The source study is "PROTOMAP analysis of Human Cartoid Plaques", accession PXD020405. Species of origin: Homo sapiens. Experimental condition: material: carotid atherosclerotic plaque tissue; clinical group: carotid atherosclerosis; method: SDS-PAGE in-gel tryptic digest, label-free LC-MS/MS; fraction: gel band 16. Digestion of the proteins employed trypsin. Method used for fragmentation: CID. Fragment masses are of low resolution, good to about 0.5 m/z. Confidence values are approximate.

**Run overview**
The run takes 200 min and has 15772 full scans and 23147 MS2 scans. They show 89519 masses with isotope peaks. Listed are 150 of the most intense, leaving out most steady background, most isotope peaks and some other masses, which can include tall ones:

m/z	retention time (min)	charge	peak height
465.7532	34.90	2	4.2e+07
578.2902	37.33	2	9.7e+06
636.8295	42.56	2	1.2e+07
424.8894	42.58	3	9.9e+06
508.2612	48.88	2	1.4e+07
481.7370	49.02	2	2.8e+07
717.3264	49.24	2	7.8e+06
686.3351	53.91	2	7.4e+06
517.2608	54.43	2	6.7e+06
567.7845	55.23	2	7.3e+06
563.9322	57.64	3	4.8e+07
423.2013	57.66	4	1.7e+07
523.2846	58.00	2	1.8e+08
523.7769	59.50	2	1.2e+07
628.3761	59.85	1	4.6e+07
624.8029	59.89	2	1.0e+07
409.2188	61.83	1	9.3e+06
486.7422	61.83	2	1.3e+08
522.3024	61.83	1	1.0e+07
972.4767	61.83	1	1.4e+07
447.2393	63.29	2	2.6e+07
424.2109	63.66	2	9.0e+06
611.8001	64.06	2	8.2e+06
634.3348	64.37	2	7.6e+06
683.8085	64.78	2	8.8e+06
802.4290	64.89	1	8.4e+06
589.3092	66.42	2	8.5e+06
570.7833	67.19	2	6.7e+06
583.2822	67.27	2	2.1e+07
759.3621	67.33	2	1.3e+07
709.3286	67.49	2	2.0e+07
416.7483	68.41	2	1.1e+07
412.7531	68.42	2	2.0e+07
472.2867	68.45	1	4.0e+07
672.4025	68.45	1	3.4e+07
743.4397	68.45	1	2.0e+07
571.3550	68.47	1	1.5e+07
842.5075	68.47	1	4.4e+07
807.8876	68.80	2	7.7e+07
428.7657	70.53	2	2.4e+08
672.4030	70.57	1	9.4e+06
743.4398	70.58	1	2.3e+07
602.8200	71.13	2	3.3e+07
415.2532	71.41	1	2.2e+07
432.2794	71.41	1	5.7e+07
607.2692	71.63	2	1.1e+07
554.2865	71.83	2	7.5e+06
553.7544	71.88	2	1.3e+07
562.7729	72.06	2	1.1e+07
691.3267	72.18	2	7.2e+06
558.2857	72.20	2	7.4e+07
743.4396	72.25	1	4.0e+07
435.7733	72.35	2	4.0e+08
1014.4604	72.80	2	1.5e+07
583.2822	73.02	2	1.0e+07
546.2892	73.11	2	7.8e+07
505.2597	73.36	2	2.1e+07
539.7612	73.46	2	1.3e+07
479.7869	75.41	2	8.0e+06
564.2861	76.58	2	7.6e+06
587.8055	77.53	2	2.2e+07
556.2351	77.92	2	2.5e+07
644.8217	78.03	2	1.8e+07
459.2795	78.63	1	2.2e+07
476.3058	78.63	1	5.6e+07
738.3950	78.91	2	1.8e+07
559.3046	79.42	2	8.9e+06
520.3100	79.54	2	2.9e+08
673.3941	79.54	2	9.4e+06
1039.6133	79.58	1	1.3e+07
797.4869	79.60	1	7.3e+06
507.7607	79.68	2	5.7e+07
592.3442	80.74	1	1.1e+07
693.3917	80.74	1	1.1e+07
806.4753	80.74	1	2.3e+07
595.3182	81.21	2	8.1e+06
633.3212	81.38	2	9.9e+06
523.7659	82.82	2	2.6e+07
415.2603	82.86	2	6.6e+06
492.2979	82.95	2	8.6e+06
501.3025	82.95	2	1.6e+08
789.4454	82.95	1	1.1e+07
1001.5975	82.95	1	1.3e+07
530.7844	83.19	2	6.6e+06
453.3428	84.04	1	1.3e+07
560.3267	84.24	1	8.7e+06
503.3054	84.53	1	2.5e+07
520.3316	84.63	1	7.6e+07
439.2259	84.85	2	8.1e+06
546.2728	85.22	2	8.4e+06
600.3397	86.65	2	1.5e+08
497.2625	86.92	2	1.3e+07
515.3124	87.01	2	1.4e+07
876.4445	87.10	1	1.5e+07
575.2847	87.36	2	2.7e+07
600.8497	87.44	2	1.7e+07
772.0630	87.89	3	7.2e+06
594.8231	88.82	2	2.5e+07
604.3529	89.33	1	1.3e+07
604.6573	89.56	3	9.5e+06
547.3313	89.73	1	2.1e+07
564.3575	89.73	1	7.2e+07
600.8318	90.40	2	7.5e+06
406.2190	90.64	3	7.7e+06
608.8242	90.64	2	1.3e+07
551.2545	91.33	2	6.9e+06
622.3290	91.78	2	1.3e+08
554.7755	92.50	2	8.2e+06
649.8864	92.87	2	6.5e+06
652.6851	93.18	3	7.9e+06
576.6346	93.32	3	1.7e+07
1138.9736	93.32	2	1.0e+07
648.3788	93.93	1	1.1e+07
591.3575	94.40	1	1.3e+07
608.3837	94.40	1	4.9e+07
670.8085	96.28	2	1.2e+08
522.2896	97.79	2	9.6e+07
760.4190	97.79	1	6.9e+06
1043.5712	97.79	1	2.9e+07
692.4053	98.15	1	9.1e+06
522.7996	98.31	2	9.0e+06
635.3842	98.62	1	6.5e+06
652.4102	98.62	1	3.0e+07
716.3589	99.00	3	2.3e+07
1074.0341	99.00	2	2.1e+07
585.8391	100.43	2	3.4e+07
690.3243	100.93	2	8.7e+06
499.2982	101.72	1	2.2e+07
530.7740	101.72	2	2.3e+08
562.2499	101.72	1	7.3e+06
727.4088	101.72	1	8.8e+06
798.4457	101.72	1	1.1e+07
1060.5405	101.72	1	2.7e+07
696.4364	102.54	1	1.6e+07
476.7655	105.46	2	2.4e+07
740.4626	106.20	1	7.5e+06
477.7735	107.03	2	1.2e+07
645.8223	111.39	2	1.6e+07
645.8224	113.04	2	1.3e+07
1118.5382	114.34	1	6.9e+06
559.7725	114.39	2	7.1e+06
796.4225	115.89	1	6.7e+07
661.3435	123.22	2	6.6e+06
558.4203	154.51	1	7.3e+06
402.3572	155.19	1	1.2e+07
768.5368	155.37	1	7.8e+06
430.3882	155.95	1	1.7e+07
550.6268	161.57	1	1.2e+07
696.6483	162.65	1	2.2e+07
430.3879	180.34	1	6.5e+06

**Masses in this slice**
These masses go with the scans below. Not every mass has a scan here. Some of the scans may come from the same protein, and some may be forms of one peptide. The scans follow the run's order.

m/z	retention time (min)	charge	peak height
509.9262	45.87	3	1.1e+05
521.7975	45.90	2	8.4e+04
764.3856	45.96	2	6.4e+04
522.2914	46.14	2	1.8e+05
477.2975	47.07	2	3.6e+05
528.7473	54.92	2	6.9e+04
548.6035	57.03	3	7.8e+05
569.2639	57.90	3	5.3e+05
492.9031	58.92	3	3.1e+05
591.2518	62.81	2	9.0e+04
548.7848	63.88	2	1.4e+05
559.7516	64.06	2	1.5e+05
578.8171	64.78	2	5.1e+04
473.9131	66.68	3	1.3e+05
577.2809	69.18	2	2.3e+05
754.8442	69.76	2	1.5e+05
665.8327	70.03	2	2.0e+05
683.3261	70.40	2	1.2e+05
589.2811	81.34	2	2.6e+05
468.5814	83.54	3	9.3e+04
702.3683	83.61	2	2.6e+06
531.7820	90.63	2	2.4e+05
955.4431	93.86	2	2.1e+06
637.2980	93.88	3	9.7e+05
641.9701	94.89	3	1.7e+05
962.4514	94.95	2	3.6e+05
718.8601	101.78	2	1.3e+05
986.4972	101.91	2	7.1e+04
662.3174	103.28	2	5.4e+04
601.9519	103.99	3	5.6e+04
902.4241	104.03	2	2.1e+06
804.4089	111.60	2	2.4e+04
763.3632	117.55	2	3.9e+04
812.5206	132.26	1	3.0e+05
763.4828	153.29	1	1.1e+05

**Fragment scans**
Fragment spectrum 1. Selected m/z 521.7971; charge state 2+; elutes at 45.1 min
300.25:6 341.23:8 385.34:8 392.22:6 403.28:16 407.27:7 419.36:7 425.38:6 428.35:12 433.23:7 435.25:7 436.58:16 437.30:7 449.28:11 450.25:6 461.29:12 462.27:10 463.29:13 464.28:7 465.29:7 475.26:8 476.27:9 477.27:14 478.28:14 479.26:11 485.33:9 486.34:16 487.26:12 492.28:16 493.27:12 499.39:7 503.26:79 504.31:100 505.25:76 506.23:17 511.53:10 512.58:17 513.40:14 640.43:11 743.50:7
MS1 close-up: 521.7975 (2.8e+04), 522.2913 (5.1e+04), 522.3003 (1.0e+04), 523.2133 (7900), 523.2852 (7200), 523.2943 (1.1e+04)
Matched peaks:
b3	300.25
y3-H2O	385.34
y3	403.28
b4	428.35
b6	640.43
y6	743.50
Candidate sequences:
1. VAEQVLQQK (prob. 0.90)
Source protein: Interferon-induced 35 kDa protein (IFI35, P80217)

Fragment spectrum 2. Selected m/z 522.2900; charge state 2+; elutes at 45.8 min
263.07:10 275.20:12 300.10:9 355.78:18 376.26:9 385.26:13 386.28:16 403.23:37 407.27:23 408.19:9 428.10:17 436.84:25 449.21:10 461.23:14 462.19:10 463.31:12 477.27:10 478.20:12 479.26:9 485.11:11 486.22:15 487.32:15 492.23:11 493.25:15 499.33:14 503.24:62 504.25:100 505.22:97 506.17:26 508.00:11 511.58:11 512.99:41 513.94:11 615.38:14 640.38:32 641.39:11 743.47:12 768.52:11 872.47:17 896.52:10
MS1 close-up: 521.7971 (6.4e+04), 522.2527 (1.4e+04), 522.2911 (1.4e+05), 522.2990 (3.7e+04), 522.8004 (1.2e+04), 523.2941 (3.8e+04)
Matched peaks:
y2	275.20
b3	300.10
y3-H2O	385.26
y3	403.23
y7 2+	436.84
y4-NH3 or a5	499.33
precursor-H2O 2+	512.99
y5	615.38
b6	640.38
b6 M+1	641.39
y6	743.47
b7	768.52
y7	872.47
b8	896.52
Candidate sequences:
1. VAEQVLQQK at M+1 (prob. 0.90)
Source protein: Interferon-induced 35 kDa protein (IFI35, P80217)

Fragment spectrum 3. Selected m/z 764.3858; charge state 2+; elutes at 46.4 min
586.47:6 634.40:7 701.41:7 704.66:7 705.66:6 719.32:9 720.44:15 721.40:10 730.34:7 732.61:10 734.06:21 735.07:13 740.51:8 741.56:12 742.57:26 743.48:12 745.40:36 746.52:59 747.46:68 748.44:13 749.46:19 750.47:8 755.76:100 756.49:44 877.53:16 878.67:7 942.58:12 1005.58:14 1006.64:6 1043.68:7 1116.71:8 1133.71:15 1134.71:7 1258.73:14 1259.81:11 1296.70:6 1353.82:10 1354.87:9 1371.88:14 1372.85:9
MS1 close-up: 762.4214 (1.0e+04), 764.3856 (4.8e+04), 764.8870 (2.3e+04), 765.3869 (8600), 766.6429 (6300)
Matched peaks:
b5	586.47
y5-NH3	634.40
b6	749.46
b6 M+1	750.47
precursor-H2O 2+	755.76
b7	877.53
b7 M+1	878.67
y7	942.58
b8	1005.58
b8 M+1	1006.64
y8	1043.68
b9-NH3	1116.71
b9	1133.71
b9 M+1	1134.71
y10	1258.73
y10 M+1	1259.81
b10	1296.70
b11	1353.82
b11 M+1	1354.87
y11	1371.88
y11 M+1	1372.85
Candidate sequences:
1. RISQTYQQQYGR (prob. 0.99)
Source protein: Annexin A4 (ANXA4, P09525)

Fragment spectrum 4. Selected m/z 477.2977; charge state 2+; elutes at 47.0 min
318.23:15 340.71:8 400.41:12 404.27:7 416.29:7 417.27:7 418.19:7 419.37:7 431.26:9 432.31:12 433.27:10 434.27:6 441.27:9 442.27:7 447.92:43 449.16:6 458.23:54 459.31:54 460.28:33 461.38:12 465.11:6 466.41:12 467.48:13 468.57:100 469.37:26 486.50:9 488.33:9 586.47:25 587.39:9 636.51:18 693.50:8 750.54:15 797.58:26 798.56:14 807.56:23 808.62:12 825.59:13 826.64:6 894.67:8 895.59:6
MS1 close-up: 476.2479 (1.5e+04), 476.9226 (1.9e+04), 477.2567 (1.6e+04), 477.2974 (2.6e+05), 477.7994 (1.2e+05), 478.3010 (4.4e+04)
Matched peaks:
y4	318.23
b9 2+	404.27
y5	431.26
b4	466.41
precursor-H2O 2+	468.57
y6	488.33
y7	587.39
b6	636.51
b7	693.50
b8	750.54
y9	797.58
y9 M+1	798.56
b9	807.56
b9 M+1	808.62
Candidate sequences:
1. RPIVGLGGGK (prob. 0.99)
Source protein: Four and a half LIM domains protein 3 (FHL3, Q13643)

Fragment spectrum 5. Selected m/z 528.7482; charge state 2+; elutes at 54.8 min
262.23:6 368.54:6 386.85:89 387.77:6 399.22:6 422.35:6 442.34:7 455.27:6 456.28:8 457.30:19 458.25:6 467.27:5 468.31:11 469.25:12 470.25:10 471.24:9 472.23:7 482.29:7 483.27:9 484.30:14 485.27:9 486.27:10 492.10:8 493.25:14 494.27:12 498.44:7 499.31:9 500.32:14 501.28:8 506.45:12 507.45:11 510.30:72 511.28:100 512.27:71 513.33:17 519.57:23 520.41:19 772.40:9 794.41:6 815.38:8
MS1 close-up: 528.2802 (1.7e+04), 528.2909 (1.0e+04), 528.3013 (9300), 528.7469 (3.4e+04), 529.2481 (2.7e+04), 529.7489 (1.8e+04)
Matched peaks:
precursor-H2O 2+	519.57
Candidate sequences:
1. GGFEQKM[Oxidation]SR at M+1 (prob. 0.55)
2. NENEIGHSR at M+1 (prob. 0.15)
Source protein: DnaJ homolog subfamily C member 15 (DNAJC15, Q9Y5T4), if the peptide is right

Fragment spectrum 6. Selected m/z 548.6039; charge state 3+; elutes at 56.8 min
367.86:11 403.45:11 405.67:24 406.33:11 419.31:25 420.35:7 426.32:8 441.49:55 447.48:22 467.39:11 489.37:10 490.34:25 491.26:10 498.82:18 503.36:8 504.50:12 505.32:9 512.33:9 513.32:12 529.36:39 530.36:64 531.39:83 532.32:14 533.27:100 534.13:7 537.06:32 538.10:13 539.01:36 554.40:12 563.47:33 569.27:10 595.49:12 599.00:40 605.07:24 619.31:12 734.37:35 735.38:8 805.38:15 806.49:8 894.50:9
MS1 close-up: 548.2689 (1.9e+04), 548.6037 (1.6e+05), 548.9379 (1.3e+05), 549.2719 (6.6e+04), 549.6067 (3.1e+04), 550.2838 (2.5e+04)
Matched peaks:
b9 2+	447.48
Candidate sequences:
1. LTQHLAAASMC[Carbamidomethyl]TPSR (prob. 0.45)
2. IQVLQQQADDAEER at M+1 (prob. 0.15)
Source protein: Arylsulfatase H (ARSH, Q5FYA8), if the peptide is right

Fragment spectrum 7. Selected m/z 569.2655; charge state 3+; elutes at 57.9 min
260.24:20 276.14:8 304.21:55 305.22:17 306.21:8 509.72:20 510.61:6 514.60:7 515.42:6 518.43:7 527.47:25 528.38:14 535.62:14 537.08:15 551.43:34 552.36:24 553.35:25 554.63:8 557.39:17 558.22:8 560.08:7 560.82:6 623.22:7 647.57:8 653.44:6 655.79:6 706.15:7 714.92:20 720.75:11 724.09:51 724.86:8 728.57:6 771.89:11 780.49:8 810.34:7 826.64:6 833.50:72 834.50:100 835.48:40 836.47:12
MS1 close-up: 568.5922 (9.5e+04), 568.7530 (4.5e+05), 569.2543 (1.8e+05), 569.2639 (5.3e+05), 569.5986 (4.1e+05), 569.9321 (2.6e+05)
Matched peaks:
y2	260.24
b2	276.14
b9 2+	527.47
b4	560.08
y5	653.44
b12-H2O 2+	714.92
b12 2+	724.09
b6	810.34
Candidate sequences:
1. FQFHYSADGTYELK (prob. 0.99)
Source protein: Titin (TTN, Q8WZ42)

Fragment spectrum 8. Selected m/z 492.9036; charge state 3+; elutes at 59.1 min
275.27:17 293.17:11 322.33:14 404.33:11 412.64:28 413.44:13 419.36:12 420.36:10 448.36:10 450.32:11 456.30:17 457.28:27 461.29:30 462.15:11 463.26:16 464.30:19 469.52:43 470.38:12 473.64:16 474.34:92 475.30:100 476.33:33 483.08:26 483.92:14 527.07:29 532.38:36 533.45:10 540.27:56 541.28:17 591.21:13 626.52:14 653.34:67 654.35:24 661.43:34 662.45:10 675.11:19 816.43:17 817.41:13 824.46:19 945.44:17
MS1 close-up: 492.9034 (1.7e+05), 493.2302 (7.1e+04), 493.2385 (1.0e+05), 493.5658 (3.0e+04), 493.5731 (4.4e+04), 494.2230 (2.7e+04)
Matched peaks:
b5-H2O 2+	322.33
b6 2+	412.64
y7 2+	474.34
y5	653.34
y5 M+1	654.35
b5	661.43
b5 M+1	662.45
y6	816.43
b6	824.46
Candidate sequences:
1. ILFRMYM[Oxidation]DESR (prob. 0.85)
Source protein: Brefeldin A-inhibited guanine nucleotide-exchange protein 1 (ARFGEF1, Q9Y6D6)

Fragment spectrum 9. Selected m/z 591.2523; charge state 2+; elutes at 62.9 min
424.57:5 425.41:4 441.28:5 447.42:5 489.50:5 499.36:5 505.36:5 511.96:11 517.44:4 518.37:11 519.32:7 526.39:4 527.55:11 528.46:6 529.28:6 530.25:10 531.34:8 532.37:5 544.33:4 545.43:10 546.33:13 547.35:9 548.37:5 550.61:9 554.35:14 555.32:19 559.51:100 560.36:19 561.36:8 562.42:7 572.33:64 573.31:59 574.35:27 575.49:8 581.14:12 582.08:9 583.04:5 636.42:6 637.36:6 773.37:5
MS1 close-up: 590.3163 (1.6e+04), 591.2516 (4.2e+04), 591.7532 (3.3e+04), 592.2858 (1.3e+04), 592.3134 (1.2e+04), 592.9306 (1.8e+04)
Matched peaks:
b5	546.33
y4	636.42
y5	773.37
Candidate sequences:
1. M[Oxidation]GGFHWM[Oxidation]QR (prob. 0.90)
Source protein: Transcription elongation factor A protein-like 3 (TCEAL3, Q969E4) (or a close relative)

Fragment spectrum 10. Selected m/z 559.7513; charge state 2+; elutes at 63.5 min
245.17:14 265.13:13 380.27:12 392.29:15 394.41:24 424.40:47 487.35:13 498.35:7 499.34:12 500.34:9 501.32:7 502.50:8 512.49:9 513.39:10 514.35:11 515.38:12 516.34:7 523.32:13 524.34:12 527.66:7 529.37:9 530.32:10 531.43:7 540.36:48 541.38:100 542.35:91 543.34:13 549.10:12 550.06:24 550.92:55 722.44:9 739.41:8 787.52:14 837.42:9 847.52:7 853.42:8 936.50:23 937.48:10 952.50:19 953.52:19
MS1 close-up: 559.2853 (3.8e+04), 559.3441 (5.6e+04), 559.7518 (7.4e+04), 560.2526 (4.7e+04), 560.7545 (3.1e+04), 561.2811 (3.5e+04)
Matched peaks:
y2	265.13
y3	380.27
precursor-H2O 2+	550.92
b6-NH3	722.44
b6	739.41
b7-NH3	837.42
b8-NH3	936.50
b8-NH3 M+1	937.48
b8	953.52
Candidate sequences:
1. QQTHMLDVM[Oxidation] (prob. 0.50)
Source protein: Clusterin (CLU, P10909), if the peptide is right

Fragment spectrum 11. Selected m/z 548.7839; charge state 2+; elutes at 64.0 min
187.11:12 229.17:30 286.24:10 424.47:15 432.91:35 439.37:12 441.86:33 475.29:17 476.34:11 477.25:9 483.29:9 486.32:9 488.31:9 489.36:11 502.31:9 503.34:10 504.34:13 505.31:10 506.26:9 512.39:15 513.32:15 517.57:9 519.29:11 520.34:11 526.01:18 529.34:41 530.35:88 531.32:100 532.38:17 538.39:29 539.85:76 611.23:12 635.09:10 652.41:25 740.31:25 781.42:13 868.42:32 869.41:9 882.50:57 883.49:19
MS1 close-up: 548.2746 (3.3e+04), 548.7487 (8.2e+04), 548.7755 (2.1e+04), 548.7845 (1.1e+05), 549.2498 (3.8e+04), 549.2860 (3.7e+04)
Matched peaks:
a2	187.11
y8-H2O 2+	432.91
y3	439.37
y8 2+	441.86
b5	502.31
y4	538.39
precursor-H2O 2+	539.85
y6	652.41
y7	781.42
y8	882.50
y8 M+1	883.49
Candidate sequences:
1. TLTQ[Deamidated]GGVTYR (prob. 0.99)
Source protein: Four and a half LIM domains protein 3 (FHL3, Q13643)

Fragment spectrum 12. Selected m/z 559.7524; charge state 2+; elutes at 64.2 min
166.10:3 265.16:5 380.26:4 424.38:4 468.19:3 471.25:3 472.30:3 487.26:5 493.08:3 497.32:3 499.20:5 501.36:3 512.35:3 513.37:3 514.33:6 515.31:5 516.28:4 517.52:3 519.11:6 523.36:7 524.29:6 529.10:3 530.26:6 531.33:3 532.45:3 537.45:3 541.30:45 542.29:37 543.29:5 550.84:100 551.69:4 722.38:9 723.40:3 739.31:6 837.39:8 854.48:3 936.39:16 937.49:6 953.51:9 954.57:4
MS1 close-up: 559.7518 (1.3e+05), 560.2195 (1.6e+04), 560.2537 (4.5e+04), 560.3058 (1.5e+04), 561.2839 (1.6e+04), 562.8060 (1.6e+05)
Matched peaks:
y1	166.10
y2	265.16
y3	380.26
precursor-H2O 2+	550.84
b6-NH3	722.38
b6-NH3 M+1	723.40
b6	739.31
b7-NH3	837.39
b7	854.48
b8-NH3	936.39
b8-NH3 M+1	937.49
b8	953.51
b8 M+1	954.57
Candidate sequences:
1. QQTHMLDVM[Oxidation] (prob. 0.98)
Source protein: Clusterin (CLU, P10909)

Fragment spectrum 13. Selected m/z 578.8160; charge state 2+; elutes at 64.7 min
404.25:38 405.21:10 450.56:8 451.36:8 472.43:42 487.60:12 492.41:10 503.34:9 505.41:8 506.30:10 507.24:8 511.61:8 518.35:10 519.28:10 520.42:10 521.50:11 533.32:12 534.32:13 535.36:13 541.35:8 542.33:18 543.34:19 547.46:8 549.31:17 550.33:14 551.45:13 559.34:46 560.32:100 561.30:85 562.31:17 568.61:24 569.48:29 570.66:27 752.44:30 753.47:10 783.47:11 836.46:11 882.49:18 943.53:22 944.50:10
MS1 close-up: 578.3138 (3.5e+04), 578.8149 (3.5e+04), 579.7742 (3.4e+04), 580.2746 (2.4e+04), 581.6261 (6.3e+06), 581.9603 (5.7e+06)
Matched peaks: none made
Candidate sequences: no peptide assigned

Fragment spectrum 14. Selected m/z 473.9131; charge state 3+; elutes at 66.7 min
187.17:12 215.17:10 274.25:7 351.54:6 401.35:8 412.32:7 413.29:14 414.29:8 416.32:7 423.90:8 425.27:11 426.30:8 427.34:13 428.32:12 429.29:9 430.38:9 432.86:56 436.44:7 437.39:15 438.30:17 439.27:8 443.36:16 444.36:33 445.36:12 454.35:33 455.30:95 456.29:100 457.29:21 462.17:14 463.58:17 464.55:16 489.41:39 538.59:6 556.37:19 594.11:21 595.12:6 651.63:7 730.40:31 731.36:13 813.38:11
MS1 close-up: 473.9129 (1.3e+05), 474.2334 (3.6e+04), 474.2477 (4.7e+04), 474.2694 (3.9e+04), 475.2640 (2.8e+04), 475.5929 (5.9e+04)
Matched peaks:
y4-H2O	401.35
y8-H2O 2+	423.90
b5-H2O	425.27
y8 2+	432.86
b5	443.36
y9 2+	489.41
b6	556.37
Candidate sequences:
1. AGQSVIGLQM[Oxidation]GTNK (prob. 0.60)
Source protein: Calponin-3 (CNN3, Q15417), if the peptide is right

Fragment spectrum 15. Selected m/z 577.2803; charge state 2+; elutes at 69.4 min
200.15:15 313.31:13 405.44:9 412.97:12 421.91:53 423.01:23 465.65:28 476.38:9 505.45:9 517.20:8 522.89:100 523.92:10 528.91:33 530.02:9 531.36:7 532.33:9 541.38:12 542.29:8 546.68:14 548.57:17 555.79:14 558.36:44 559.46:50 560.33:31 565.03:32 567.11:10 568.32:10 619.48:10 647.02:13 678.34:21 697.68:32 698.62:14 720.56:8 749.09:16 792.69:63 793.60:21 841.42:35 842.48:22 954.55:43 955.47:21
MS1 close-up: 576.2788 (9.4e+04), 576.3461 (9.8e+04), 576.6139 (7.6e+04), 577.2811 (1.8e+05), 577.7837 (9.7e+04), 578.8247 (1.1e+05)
Matched peaks:
b2	200.15
b3	313.31
b4	476.38
precursor-H2O 2+	568.32
y5	678.34
y6	841.42
y6 M+1	842.48
y7	954.55
y7 M+1	955.47
Candidate sequences:
1. AQLYIDC[Propionamide]EK (prob. 0.70)
Source protein: Thrombospondin-1 (THBS1, P07996), if the peptide is right

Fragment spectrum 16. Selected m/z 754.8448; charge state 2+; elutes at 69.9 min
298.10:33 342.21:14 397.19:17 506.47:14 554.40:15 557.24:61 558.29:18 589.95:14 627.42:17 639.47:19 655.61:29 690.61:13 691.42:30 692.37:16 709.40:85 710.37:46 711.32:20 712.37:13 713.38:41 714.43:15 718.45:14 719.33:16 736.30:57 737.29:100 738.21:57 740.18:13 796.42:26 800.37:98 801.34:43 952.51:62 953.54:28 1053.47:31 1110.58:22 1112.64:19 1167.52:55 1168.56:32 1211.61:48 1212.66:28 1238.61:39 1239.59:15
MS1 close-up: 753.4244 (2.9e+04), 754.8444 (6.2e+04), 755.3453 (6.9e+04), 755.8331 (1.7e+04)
Matched peaks:
y2	298.10
b5	342.21
y3	397.19
y4	557.24
y4 M+1	558.29
y14 2+	655.61
b10-H2O	691.42
b10-H2O M+1	692.37
b10	709.40
b10 M+1	710.37
y6	713.38
y6 M+1	714.43
y16 2+	719.33
b11	796.42
y7	800.37
y7 M+1	801.34
b13	952.51
b13 M+1	953.54
y10	1053.47
y11	1110.58
b14	1112.64
y12	1167.52
y12 M+1	1168.56
b15	1211.61
b15 M+1	1212.66
y13	1238.61
y13 M+1	1239.59
Candidate sequences:
1. AGAAAGGPGVSGVC[Carbamidomethyl]VC[Trioxidation]K (prob. 0.90)
Source protein: Insulin-like growth factor-binding protein 7 (IGFBP7, Q16270)

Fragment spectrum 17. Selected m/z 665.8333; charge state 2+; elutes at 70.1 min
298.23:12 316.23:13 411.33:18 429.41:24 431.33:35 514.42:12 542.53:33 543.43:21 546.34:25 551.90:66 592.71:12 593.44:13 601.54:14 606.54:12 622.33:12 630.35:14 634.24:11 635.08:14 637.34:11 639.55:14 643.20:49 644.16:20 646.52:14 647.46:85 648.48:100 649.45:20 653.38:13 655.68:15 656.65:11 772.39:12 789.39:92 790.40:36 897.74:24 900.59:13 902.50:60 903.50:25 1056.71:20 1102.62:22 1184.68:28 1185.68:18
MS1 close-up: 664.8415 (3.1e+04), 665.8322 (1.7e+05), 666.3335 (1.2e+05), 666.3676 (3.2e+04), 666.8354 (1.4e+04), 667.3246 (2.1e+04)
Matched peaks:
b3-H2O	298.23
b3	316.23
b4-H2O	411.33
b4	429.41
y3	431.33
a5	514.42
b5	542.53
y4	546.34
y9 2+	551.90
b6-H2O	653.38
y6-NH3	772.39
y6	789.39
y6 M+1	790.40
b8	900.59
y7	902.50
y7 M+1	903.50
b9	1056.71
y9	1102.62
b10	1184.68
b10 M+1	1185.68
Candidate sequences:
1. IDSLLENDRQQ (prob. 0.99)
Source protein: Clusterin (CLU, P10909)

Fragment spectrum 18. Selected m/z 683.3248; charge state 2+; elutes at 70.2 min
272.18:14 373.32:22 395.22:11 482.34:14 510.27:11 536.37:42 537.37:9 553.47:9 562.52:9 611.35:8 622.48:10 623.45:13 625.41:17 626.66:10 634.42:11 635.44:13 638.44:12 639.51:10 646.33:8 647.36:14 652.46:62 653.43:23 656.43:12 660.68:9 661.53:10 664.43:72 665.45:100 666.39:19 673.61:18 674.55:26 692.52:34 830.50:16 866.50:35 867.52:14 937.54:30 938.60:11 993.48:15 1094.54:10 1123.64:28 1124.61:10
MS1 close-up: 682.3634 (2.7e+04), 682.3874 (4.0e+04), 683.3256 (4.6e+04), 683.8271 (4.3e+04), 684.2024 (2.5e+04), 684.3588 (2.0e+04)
Matched peaks:
y2 or a3	272.18
y3	373.32
b5-H2O	482.34
y4	536.37
y4 M+1	537.37
y10 2+	562.52
y5	635.44
a6	646.33
b6-H2O	656.43
precursor-H2O 2+	674.55
y6	692.52
b8	830.50
y7	866.50
y7 M+1	867.52
y8	937.54
y8 M+1	938.60
b9	993.48
b10	1094.54
y10	1123.64
y10 M+1	1124.61
Candidate sequences:
1. LEGEAC[Propionamide]GVYTPR (prob. 0.90)
Source protein: Insulin-like growth factor-binding protein 2 (IGFBP2, P18065)

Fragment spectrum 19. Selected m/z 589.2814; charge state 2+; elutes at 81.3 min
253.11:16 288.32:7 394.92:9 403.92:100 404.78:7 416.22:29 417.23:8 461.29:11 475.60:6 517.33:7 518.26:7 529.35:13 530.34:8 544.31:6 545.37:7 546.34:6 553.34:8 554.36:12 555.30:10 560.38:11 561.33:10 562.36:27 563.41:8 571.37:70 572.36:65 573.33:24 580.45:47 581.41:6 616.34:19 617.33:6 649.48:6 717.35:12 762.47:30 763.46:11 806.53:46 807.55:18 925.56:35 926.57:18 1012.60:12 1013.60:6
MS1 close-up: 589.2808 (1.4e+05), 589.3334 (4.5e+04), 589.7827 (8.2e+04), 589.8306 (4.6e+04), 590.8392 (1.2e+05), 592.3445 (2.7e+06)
Matched peaks:
y2	253.11
y3	416.22
y3 M+1	417.23
b4	461.29
y4	529.35
b5-H2O	544.31
b5-NH3	545.37
b5	562.36
b5 M+1	563.41
precursor-H2O 2+	580.45
y5	616.34
y5 M+1	617.33
b6	649.48
y6	717.35
b7	762.47
b7 M+1	763.46
b8	925.56
b8 M+1	926.57
b9	1012.60
b9 M+1	1013.60
Candidate sequences:
1. KNFATSLYSM[Oxidation] (prob. 0.99)
Source protein: Annexin A5 (ANXA5, P08758)

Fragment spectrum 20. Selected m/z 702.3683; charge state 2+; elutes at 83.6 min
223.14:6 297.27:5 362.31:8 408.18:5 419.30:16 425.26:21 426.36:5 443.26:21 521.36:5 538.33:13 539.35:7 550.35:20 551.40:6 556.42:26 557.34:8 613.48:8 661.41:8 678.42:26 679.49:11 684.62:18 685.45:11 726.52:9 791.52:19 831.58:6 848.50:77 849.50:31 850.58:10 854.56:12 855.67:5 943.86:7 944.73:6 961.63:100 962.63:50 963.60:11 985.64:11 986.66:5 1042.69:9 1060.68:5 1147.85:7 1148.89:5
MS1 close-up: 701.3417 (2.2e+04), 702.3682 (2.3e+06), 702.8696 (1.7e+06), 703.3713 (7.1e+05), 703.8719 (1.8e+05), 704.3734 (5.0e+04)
Matched peaks:
y3	362.31
y4	419.30
b5-H2O	425.26
b5	443.26
b6-H2O	538.33
y5	550.35
y5 M+1	551.40
b6	556.42
b6 M+1	557.34
b7	613.48
y6-NH3	661.41
y6	678.42
y6 M+1	679.49
b8	726.52
y7	791.52
y8-NH3	831.58
y8	848.50
y8 M+1	849.50
b9	854.56
b9 M+1	855.67
y9	961.63
y9 M+1	962.63
b10	985.64
b10 M+1	986.66
b11 or y10-H2O	1042.69
y10	1060.68
y11	1147.85
y11 M+1	1148.89
Candidate sequences:
1. AGQSVIGLQMGTNK (prob. 0.99)
Source protein: Calponin-3 (CNN3, Q15417)

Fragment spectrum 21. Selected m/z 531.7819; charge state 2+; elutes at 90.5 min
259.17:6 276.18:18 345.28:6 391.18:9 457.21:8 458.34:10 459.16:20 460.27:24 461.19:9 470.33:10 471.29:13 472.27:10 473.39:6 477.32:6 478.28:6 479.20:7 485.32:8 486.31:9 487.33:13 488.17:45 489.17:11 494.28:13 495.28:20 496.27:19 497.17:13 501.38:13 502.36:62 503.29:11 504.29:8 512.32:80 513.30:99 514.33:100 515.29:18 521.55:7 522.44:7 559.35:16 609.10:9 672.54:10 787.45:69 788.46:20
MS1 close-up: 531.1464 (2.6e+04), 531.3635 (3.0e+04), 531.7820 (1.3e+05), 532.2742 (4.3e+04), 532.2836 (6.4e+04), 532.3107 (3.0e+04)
Matched peaks:
b2-NH3	259.17
b2	276.18
y3	345.28
b3	391.18
y8 2+	458.34
y4	460.27
y4 M+1	461.19
b4-H2O	486.31
b4-NH3	487.33
b4	504.29
y5	559.35
y6	672.54
y7	787.45
y7 M+1	788.46
Candidate sequences:
1. FQDLVDAVR (prob. 0.99)
Source protein: Thrombospondin-1 (THBS1, P07996)

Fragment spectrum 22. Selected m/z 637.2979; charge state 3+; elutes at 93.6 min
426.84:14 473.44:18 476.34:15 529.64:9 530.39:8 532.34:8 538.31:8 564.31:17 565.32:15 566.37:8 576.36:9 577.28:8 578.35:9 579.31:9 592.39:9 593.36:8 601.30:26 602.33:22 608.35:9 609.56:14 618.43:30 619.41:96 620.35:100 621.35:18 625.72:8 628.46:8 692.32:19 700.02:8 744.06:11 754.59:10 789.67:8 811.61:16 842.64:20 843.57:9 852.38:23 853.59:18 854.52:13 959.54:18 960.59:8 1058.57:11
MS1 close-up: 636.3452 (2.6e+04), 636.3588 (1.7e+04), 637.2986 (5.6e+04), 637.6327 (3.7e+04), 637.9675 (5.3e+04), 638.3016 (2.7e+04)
Matched peaks:
y7 2+	426.84
y8 2+	476.34
y5	564.31
y10 2+	576.36
y11 2+	619.41
y6	692.32
y12 2+	700.02
b14 2+	789.67
y15 2+	842.64
y7	852.38
b9	959.54
b9 M+1	960.59
b10	1058.57
Candidate sequences:
1. LLATLC[Carbamidomethyl]SAEVC[Carbamidomethyl]QC[Carbamidomethyl]AEGK (prob. 0.99)
Source protein: Complement C4-A (C4A, P0C0L4) (or a close relative)

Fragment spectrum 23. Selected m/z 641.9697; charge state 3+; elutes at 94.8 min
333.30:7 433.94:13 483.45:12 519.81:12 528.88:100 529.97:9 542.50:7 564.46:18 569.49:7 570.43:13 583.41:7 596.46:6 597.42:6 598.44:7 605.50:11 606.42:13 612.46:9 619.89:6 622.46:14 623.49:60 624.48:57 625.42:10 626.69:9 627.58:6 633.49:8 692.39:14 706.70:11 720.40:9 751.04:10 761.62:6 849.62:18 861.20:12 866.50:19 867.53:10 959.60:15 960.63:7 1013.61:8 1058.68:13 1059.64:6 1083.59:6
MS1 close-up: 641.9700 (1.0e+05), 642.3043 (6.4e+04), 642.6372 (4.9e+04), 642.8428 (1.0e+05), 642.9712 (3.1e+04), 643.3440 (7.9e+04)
Compared with scan 22, the neutral mass is about 14.02 Da heavier. The peaks in common include scan 22's b9, b10, y5 and y6. Moved by the same mass, divided by the ion's charge: that scan's y7 to 866.50, y7 2+ to 433.94, y8 2+ to 483.45, y10 2+ to 583.41, y11 2+ to 626.69.
Matched peaks:
y3	333.30
y7 2+	433.94
y8 2+	483.45
y5	564.46
y10 2+	583.41
y11 2+	626.69
y6	692.39
y12 2+	706.70
y15 2+	849.62
b15 2+	861.20
y7	866.50
y7 M+1	867.53
b9	959.60
b9 M+1	960.63
b10	1058.68
b10 M+1	1059.64
Candidate sequences:
1. LLATLC[Carbamidomethyl]SAEVC[Propionamide]QC[Carbamidomethyl]AEGK (prob. 0.90)
Source protein: Complement C4-A (C4A, P0C0L4) (or a close relative)

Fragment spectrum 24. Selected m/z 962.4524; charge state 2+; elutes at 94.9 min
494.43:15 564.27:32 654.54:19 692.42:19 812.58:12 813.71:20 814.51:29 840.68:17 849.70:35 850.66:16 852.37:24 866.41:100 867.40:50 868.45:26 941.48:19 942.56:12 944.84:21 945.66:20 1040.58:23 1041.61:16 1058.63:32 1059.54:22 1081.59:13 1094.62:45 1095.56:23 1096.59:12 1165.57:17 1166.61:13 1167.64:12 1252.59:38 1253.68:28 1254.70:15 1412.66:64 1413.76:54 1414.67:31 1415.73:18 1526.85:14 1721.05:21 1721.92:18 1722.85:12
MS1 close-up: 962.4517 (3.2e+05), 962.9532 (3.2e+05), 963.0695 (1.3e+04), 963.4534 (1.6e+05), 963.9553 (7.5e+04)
Same neutral mass as scan 23, in a different charge state and at about the same time. The peaks in common include that scan's b10, y5, y6, y7 and y15 2+.
Matched peaks:
b5-H2O	494.43
y5	564.27
b6-H2O	654.54
y6	692.42
b8-H2O	812.58
y15-H2O 2+	840.68
y15 2+	849.70
y7	866.41
y7 M+1	867.40
b9-H2O	941.48
b9-H2O M+1	942.56
b10-H2O	1040.58
b10-H2O M+1	1041.61
b10	1058.63
b10 M+1	1059.54
y9	1094.62
y9 M+1	1095.56
y10	1165.57
y10 M+1	1166.61
y11	1252.59
y11 M+1	1253.68
y12	1412.66
y12 M+1	1413.76
Candidate sequences:
1. LLATLC[Carbamidomethyl]SAEVC[Propionamide]QC[Carbamidomethyl]AEGK (prob. 0.90)
Source protein: Complement C4-A (C4A, P0C0L4) (or a close relative)

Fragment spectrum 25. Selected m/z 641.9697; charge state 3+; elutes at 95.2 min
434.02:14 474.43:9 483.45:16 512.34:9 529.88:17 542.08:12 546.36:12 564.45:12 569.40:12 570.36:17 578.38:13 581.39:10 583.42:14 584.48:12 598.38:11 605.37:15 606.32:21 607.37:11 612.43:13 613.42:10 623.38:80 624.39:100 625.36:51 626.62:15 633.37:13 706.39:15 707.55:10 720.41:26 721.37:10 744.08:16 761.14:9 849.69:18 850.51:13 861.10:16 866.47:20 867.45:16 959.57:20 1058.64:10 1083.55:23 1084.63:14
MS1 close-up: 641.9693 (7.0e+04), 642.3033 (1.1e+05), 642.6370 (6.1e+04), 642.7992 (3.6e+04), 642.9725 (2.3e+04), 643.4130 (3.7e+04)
The same precursor as scan 23 and at about the same time. A modification may sit on another residue here, which would move the fragments between the two sites. Recurring here: that scan's b9, b10, b15 2+, y7, y8 2+, y10 2+ and y15 2+.
Matched peaks:
y8 2+	483.45
b5	512.34
b10 2+	529.88
y5	578.38
y10 2+	583.42
y6	706.39
b13 2+	761.14
y15 2+	849.69
b15 2+	861.10
y7	866.47
b9	959.57
b10	1058.64
Candidate sequences:
1. LLATLC[Carbamidomethyl]SAEVC[Carbamidomethyl]QC[Propionamide]AEGK (prob. 0.70)
Source protein: Complement C4-A (C4A, P0C0L4) (or a close relative), if the peptide is right

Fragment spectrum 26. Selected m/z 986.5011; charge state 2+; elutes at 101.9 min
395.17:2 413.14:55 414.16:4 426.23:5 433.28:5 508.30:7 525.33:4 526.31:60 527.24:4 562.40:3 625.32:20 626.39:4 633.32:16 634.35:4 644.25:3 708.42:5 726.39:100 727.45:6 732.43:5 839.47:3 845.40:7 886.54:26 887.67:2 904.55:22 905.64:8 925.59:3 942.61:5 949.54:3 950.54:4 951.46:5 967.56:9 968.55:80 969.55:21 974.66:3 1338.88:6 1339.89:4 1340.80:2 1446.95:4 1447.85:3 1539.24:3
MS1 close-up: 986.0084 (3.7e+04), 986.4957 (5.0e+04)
Matched peaks:
y4	433.28
b5-NH3	508.30
b5	525.33
y5	562.40
y6	633.32
y6 M+1	634.35
y7	732.43
y8	845.40
y9	974.66
Candidate sequences:
1. AVILQGSN[Deamidated]DVELVAEGNSR (prob. 0.70)
2. AVILQGSNDVELVAEGNSR at M+1 (prob. 0.10)
3. AVILQ[Deamidated]GSNDVELVAEGNSR (prob. 0.05)
Source protein: Collagen alpha-2(I) chain (COL1A2, P08123)

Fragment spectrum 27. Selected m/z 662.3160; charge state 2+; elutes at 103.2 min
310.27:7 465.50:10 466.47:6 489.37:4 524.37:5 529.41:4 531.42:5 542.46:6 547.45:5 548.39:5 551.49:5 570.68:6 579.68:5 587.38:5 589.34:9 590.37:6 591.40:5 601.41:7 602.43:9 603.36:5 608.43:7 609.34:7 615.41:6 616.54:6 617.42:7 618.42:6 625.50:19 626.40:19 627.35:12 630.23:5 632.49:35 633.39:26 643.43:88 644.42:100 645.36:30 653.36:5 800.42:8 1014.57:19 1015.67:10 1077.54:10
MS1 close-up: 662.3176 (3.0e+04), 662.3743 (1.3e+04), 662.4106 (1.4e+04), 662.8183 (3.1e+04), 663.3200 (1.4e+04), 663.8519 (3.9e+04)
Matched peaks:
y3	310.27
y5	524.37
a5	625.50
b6	800.42
b8	1014.57
b8 M+1	1015.67
y9	1077.54
Candidate sequences:
1. VFDKYM[Oxidation]TISGF (prob. 0.75)
Source protein: Annexin A5 (ANXA5, P08758), if the peptide is right

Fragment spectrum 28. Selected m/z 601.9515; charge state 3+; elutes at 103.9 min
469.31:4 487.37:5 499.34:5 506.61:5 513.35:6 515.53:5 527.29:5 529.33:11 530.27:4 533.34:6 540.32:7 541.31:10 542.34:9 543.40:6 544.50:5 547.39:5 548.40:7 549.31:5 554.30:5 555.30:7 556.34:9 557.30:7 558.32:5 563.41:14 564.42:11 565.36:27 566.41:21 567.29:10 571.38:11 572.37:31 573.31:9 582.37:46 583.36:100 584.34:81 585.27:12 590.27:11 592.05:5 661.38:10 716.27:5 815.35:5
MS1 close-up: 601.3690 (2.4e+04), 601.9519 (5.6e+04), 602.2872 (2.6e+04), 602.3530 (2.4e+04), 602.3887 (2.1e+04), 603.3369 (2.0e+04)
Matched peaks:
y5	533.34
b11-H2O 2+	563.41
b11 2+	572.37
y6	661.38
b7	716.27
b8	815.35
Candidate sequences:
1. [Gln->pyro-Glu]-QAEM[Oxidation]EGAVQSIQGELSK (prob. 0.90)
Source protein: Caveolae-associated protein 1 (CAVIN1, Q6NZI2)

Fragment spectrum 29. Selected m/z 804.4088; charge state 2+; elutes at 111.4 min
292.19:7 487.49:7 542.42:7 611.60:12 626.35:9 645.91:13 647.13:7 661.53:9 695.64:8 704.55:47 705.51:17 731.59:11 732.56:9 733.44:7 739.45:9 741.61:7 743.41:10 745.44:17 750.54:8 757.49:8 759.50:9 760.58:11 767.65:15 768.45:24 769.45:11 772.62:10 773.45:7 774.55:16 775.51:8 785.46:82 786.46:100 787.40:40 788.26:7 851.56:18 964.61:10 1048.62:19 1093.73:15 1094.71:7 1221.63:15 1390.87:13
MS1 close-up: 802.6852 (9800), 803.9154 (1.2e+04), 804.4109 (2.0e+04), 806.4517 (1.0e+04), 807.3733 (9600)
Matched peaks:
y5	487.49
y11 2+	611.60
b6-H2O	626.35
y13-H2O 2+	695.64
y7	704.55
y7 M+1	705.51
b7-H2O	739.45
b7	757.49
y8	851.56
y9	964.61
y10	1093.73
y10 M+1	1094.71
y11	1221.63
b13	1390.87
Candidate sequences:
1. SISVQELM[Oxidation]GC[Carbamidomethyl]LGVAK (prob. 0.99)
Source protein: SPARC-related modular calcium-binding protein 2 (SMOC2, Q9H3U7)

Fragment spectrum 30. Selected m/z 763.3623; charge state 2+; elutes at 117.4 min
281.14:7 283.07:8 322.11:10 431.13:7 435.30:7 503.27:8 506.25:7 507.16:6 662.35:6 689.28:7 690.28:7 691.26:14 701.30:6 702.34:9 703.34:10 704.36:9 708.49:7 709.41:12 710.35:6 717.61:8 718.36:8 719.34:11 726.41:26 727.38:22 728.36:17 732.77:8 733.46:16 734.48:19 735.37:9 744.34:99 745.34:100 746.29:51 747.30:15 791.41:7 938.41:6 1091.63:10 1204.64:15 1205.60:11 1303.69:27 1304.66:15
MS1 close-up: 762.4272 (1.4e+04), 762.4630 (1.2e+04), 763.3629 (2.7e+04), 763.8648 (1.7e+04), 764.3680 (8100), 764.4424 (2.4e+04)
Matched peaks:
y3	322.11
y4	435.30
y6	662.35
b7	735.37
y7	791.41
y8	938.41
b10	1091.63
b11	1204.64
b11 M+1	1205.60
b12	1303.69
b12 M+1	1304.66
Candidate sequences:
1. SELSGNFEQVIVGM[Oxidation] (prob. 0.90)
Source protein: Annexin A4 (ANXA4, P09525)

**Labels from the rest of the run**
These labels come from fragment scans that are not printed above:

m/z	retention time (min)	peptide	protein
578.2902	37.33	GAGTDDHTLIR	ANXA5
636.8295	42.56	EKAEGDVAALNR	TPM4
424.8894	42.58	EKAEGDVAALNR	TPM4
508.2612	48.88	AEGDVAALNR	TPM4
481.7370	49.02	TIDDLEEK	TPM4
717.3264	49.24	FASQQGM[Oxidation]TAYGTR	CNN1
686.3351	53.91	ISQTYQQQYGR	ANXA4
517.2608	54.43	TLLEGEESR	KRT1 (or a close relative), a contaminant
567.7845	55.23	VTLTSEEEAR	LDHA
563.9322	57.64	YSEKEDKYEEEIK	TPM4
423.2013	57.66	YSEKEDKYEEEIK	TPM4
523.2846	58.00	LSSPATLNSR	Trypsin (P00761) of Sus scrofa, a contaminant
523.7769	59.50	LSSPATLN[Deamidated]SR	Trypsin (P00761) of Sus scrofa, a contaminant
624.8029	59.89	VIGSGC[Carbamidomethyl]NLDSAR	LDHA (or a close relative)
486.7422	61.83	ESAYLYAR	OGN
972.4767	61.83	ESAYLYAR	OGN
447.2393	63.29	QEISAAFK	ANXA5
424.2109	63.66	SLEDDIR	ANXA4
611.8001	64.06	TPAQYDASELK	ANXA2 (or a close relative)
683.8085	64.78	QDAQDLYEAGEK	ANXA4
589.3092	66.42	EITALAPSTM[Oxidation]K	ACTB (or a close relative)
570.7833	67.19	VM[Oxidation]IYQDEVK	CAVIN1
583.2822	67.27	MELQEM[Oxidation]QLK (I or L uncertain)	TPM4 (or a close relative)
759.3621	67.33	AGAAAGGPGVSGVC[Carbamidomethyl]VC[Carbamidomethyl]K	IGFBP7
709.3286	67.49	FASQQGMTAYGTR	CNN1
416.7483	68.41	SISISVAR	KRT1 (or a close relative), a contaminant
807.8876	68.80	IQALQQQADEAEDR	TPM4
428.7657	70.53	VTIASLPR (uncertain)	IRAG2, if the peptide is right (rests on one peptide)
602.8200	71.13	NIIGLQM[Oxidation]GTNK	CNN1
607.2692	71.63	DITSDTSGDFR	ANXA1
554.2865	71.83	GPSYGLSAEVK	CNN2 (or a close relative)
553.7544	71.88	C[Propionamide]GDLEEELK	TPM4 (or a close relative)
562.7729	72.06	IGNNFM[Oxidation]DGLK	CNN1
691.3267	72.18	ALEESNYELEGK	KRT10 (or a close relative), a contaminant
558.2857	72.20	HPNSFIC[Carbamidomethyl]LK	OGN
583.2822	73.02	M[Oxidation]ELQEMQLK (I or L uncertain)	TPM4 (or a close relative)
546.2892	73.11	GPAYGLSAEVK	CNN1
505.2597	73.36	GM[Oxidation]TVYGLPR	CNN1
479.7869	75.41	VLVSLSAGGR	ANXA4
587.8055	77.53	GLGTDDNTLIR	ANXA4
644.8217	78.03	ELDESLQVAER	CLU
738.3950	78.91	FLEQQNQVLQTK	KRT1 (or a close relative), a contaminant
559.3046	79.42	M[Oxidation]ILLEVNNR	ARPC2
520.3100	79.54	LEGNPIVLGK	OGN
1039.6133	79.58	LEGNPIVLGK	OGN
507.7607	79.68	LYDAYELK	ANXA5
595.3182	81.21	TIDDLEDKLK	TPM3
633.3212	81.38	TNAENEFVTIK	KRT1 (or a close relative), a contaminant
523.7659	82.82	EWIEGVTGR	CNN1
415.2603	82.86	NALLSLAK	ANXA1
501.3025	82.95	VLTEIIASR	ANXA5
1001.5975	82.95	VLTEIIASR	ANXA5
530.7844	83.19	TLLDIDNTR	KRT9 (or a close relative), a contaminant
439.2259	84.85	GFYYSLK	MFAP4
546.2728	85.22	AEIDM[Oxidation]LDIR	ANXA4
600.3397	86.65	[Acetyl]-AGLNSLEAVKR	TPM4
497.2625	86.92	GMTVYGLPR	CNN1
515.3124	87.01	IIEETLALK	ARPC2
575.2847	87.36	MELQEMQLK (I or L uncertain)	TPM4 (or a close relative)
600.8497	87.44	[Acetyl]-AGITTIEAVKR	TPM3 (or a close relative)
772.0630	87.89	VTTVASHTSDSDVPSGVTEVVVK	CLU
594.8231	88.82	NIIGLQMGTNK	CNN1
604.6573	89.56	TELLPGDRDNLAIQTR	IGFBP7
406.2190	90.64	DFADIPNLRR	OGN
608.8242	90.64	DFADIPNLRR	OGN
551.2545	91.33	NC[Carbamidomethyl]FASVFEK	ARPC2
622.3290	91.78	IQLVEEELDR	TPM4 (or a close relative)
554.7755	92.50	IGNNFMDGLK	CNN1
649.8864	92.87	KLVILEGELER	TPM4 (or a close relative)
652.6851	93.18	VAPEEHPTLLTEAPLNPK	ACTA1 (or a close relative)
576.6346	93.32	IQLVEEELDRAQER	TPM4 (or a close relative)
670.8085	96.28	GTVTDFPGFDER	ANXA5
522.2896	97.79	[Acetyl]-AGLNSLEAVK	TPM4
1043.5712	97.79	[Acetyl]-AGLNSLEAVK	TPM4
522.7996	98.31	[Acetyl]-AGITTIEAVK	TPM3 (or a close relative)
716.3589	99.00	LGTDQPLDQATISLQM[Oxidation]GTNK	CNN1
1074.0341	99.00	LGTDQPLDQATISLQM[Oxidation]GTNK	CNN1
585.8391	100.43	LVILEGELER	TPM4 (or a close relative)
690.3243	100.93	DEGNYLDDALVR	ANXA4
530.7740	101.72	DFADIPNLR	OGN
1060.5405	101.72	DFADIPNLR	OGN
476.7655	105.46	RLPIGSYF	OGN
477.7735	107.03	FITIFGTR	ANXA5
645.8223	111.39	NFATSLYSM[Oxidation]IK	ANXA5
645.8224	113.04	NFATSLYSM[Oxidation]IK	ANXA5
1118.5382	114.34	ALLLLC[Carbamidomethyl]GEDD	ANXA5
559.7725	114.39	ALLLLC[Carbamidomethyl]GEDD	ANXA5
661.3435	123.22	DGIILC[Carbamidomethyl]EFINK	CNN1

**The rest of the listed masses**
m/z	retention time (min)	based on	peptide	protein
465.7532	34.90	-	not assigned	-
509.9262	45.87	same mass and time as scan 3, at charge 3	RISQTYQQQYGR	ANXA4
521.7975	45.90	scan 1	VAEQVLQQK	IFI35
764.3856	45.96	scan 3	RISQTYQQQYGR	ANXA4
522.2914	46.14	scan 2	VAEQVLQQK at M+1	IFI35
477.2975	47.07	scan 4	RPIVGLGGGK	FHL3
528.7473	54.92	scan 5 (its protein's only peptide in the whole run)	GGFEQKM[Oxidation]SR at M+1 (uncertain)	DNAJC15, if the peptide is right (rests on one peptide)
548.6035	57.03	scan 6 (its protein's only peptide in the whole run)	LTQHLAAASMC[Carbamidomethyl]TPSR (only a guess)	ARSH, if the peptide is right (rests on one peptide)
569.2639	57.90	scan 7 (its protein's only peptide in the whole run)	FQFHYSADGTYELK	TTN (rests on one peptide)
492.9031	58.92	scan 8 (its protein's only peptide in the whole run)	ILFRMYM[Oxidation]DESR	ARFGEF1 (rests on one peptide)
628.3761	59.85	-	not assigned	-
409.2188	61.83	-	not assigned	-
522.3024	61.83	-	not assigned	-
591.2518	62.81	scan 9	M[Oxidation]GGFHWM[Oxidation]QR	TCEAL3 (or a close relative)
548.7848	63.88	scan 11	TLTQ[Deamidated]GGVTYR	FHL3
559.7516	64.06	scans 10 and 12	QQTHMLDVM[Oxidation]	CLU
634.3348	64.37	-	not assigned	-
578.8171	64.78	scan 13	not assigned	-
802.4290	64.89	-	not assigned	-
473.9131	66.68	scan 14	AGQSVIGLQM[Oxidation]GTNK (uncertain)	CNN3, if the peptide is right
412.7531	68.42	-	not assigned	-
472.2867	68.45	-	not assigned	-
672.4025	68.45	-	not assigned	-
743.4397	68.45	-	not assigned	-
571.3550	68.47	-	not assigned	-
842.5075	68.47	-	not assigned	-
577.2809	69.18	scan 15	AQLYIDC[Propionamide]EK (uncertain)	THBS1, if the peptide is right
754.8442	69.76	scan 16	AGAAAGGPGVSGVC[Carbamidomethyl]VC[Trioxidation]K	IGFBP7
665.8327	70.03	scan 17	IDSLLENDRQQ	CLU
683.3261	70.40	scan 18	LEGEAC[Propionamide]GVYTPR	IGFBP2
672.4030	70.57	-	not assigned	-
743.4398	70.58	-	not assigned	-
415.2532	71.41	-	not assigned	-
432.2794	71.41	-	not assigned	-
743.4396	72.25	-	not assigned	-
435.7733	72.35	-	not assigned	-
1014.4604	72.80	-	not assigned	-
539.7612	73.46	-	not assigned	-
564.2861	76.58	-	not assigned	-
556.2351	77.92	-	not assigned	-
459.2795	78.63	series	probably an ethoxylated polymer, one of a series with steps of C2H4O	-
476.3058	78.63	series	probably an ethoxylated polymer, one of a series with steps of C2H4O	-
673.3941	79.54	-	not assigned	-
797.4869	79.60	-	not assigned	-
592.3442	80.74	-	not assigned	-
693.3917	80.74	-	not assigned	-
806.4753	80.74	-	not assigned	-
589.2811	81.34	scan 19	KNFATSLYSM[Oxidation]	ANXA5
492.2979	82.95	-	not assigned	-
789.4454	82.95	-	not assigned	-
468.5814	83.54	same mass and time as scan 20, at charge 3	AGQSVIGLQMGTNK	CNN3
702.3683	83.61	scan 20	AGQSVIGLQMGTNK	CNN3
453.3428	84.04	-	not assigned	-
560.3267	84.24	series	probably an ethoxylated polymer, one of a series with steps of C2H4O	-
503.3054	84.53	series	probably an ethoxylated polymer, one of a series with steps of C2H4O	-
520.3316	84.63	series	probably an ethoxylated polymer, one of a series with steps of C2H4O	-
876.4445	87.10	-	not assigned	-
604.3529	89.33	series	probably an ethoxylated polymer, one of a series with steps of C2H4O	-
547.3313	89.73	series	probably an ethoxylated polymer, one of a series with steps of C2H4O	-
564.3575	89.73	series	probably an ethoxylated polymer, one of a series with steps of C2H4O	-
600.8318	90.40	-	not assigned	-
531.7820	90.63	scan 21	FQDLVDAVR	THBS1
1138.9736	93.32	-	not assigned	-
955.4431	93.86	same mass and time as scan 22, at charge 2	LLATLC[Carbamidomethyl]SAEVC[Carbamidomethyl]QC[Carbamidomethyl]AEGK	C4A (or a close relative)
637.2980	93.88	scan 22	LLATLC[Carbamidomethyl]SAEVC[Carbamidomethyl]QC[Carbamidomethyl]AEGK	C4A (or a close relative)
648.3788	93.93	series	probably an ethoxylated polymer, one of a series with steps of C2H4O	-
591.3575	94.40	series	probably an ethoxylated polymer, one of a series with steps of C2H4O	-
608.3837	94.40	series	probably an ethoxylated polymer, one of a series with steps of C2H4O	-
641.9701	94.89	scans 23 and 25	LLATLC[Carbamidomethyl]SAEVC[Propionamide]QC[Carbamidomethyl]AEGK	C4A (or a close relative)
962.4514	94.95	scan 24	LLATLC[Carbamidomethyl]SAEVC[Propionamide]QC[Carbamidomethyl]AEGK	C4A (or a close relative)
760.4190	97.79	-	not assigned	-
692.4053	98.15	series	probably an ethoxylated polymer, one of a series with steps of C2H4O	-
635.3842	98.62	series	probably an ethoxylated polymer, one of a series with steps of C2H4O	-
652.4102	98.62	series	probably an ethoxylated polymer, one of a series with steps of C2H4O	-
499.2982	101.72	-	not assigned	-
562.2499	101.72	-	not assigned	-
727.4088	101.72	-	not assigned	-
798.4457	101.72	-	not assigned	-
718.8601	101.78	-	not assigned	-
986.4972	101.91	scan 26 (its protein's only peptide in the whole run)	AVILQGSN[Deamidated]DVELVAEGNSR (modification uncertain)	COL1A2 (rests on one peptide)
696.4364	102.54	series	probably an ethoxylated polymer, one of a series with steps of C2H4O	-
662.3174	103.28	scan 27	VFDKYM[Oxidation]TISGF (uncertain)	ANXA5, if the peptide is right
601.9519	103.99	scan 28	[Gln->pyro-Glu]-QAEM[Oxidation]EGAVQSIQGELSK	CAVIN1
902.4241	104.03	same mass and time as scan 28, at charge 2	[Gln->pyro-Glu]-QAEM[Oxidation]EGAVQSIQGELSK	CAVIN1
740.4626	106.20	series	probably an ethoxylated polymer, one of a series with steps of C2H4O	-
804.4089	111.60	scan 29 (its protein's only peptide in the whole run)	SISVQELM[Oxidation]GC[Carbamidomethyl]LGVAK	SMOC2 (rests on one peptide)
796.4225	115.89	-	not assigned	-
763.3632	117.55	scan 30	SELSGNFEQVIVGM[Oxidation]	ANXA4
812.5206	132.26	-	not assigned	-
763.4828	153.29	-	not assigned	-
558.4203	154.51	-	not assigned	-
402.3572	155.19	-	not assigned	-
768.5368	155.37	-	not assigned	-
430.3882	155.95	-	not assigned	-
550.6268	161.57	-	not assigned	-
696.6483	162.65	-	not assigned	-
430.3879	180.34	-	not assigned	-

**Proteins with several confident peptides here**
- Scans 3 and 30: 2 peptides of Annexin A4 (ANXA4, P09525). These scans cover residues 70-83 and 123-134 of its 319 residues.
- Scans 4 and 11: 2 peptides of Four and a half LIM domains protein 3 (FHL3, Q13643). These scans cover residues 168-177 and 226-235 of its 280 residues.
- Scans 12 and 17: 2 peptides of Clusterin (CLU, P10909). These scans cover residues 159-176 of its 449 residues. Scan 10 may belong here too.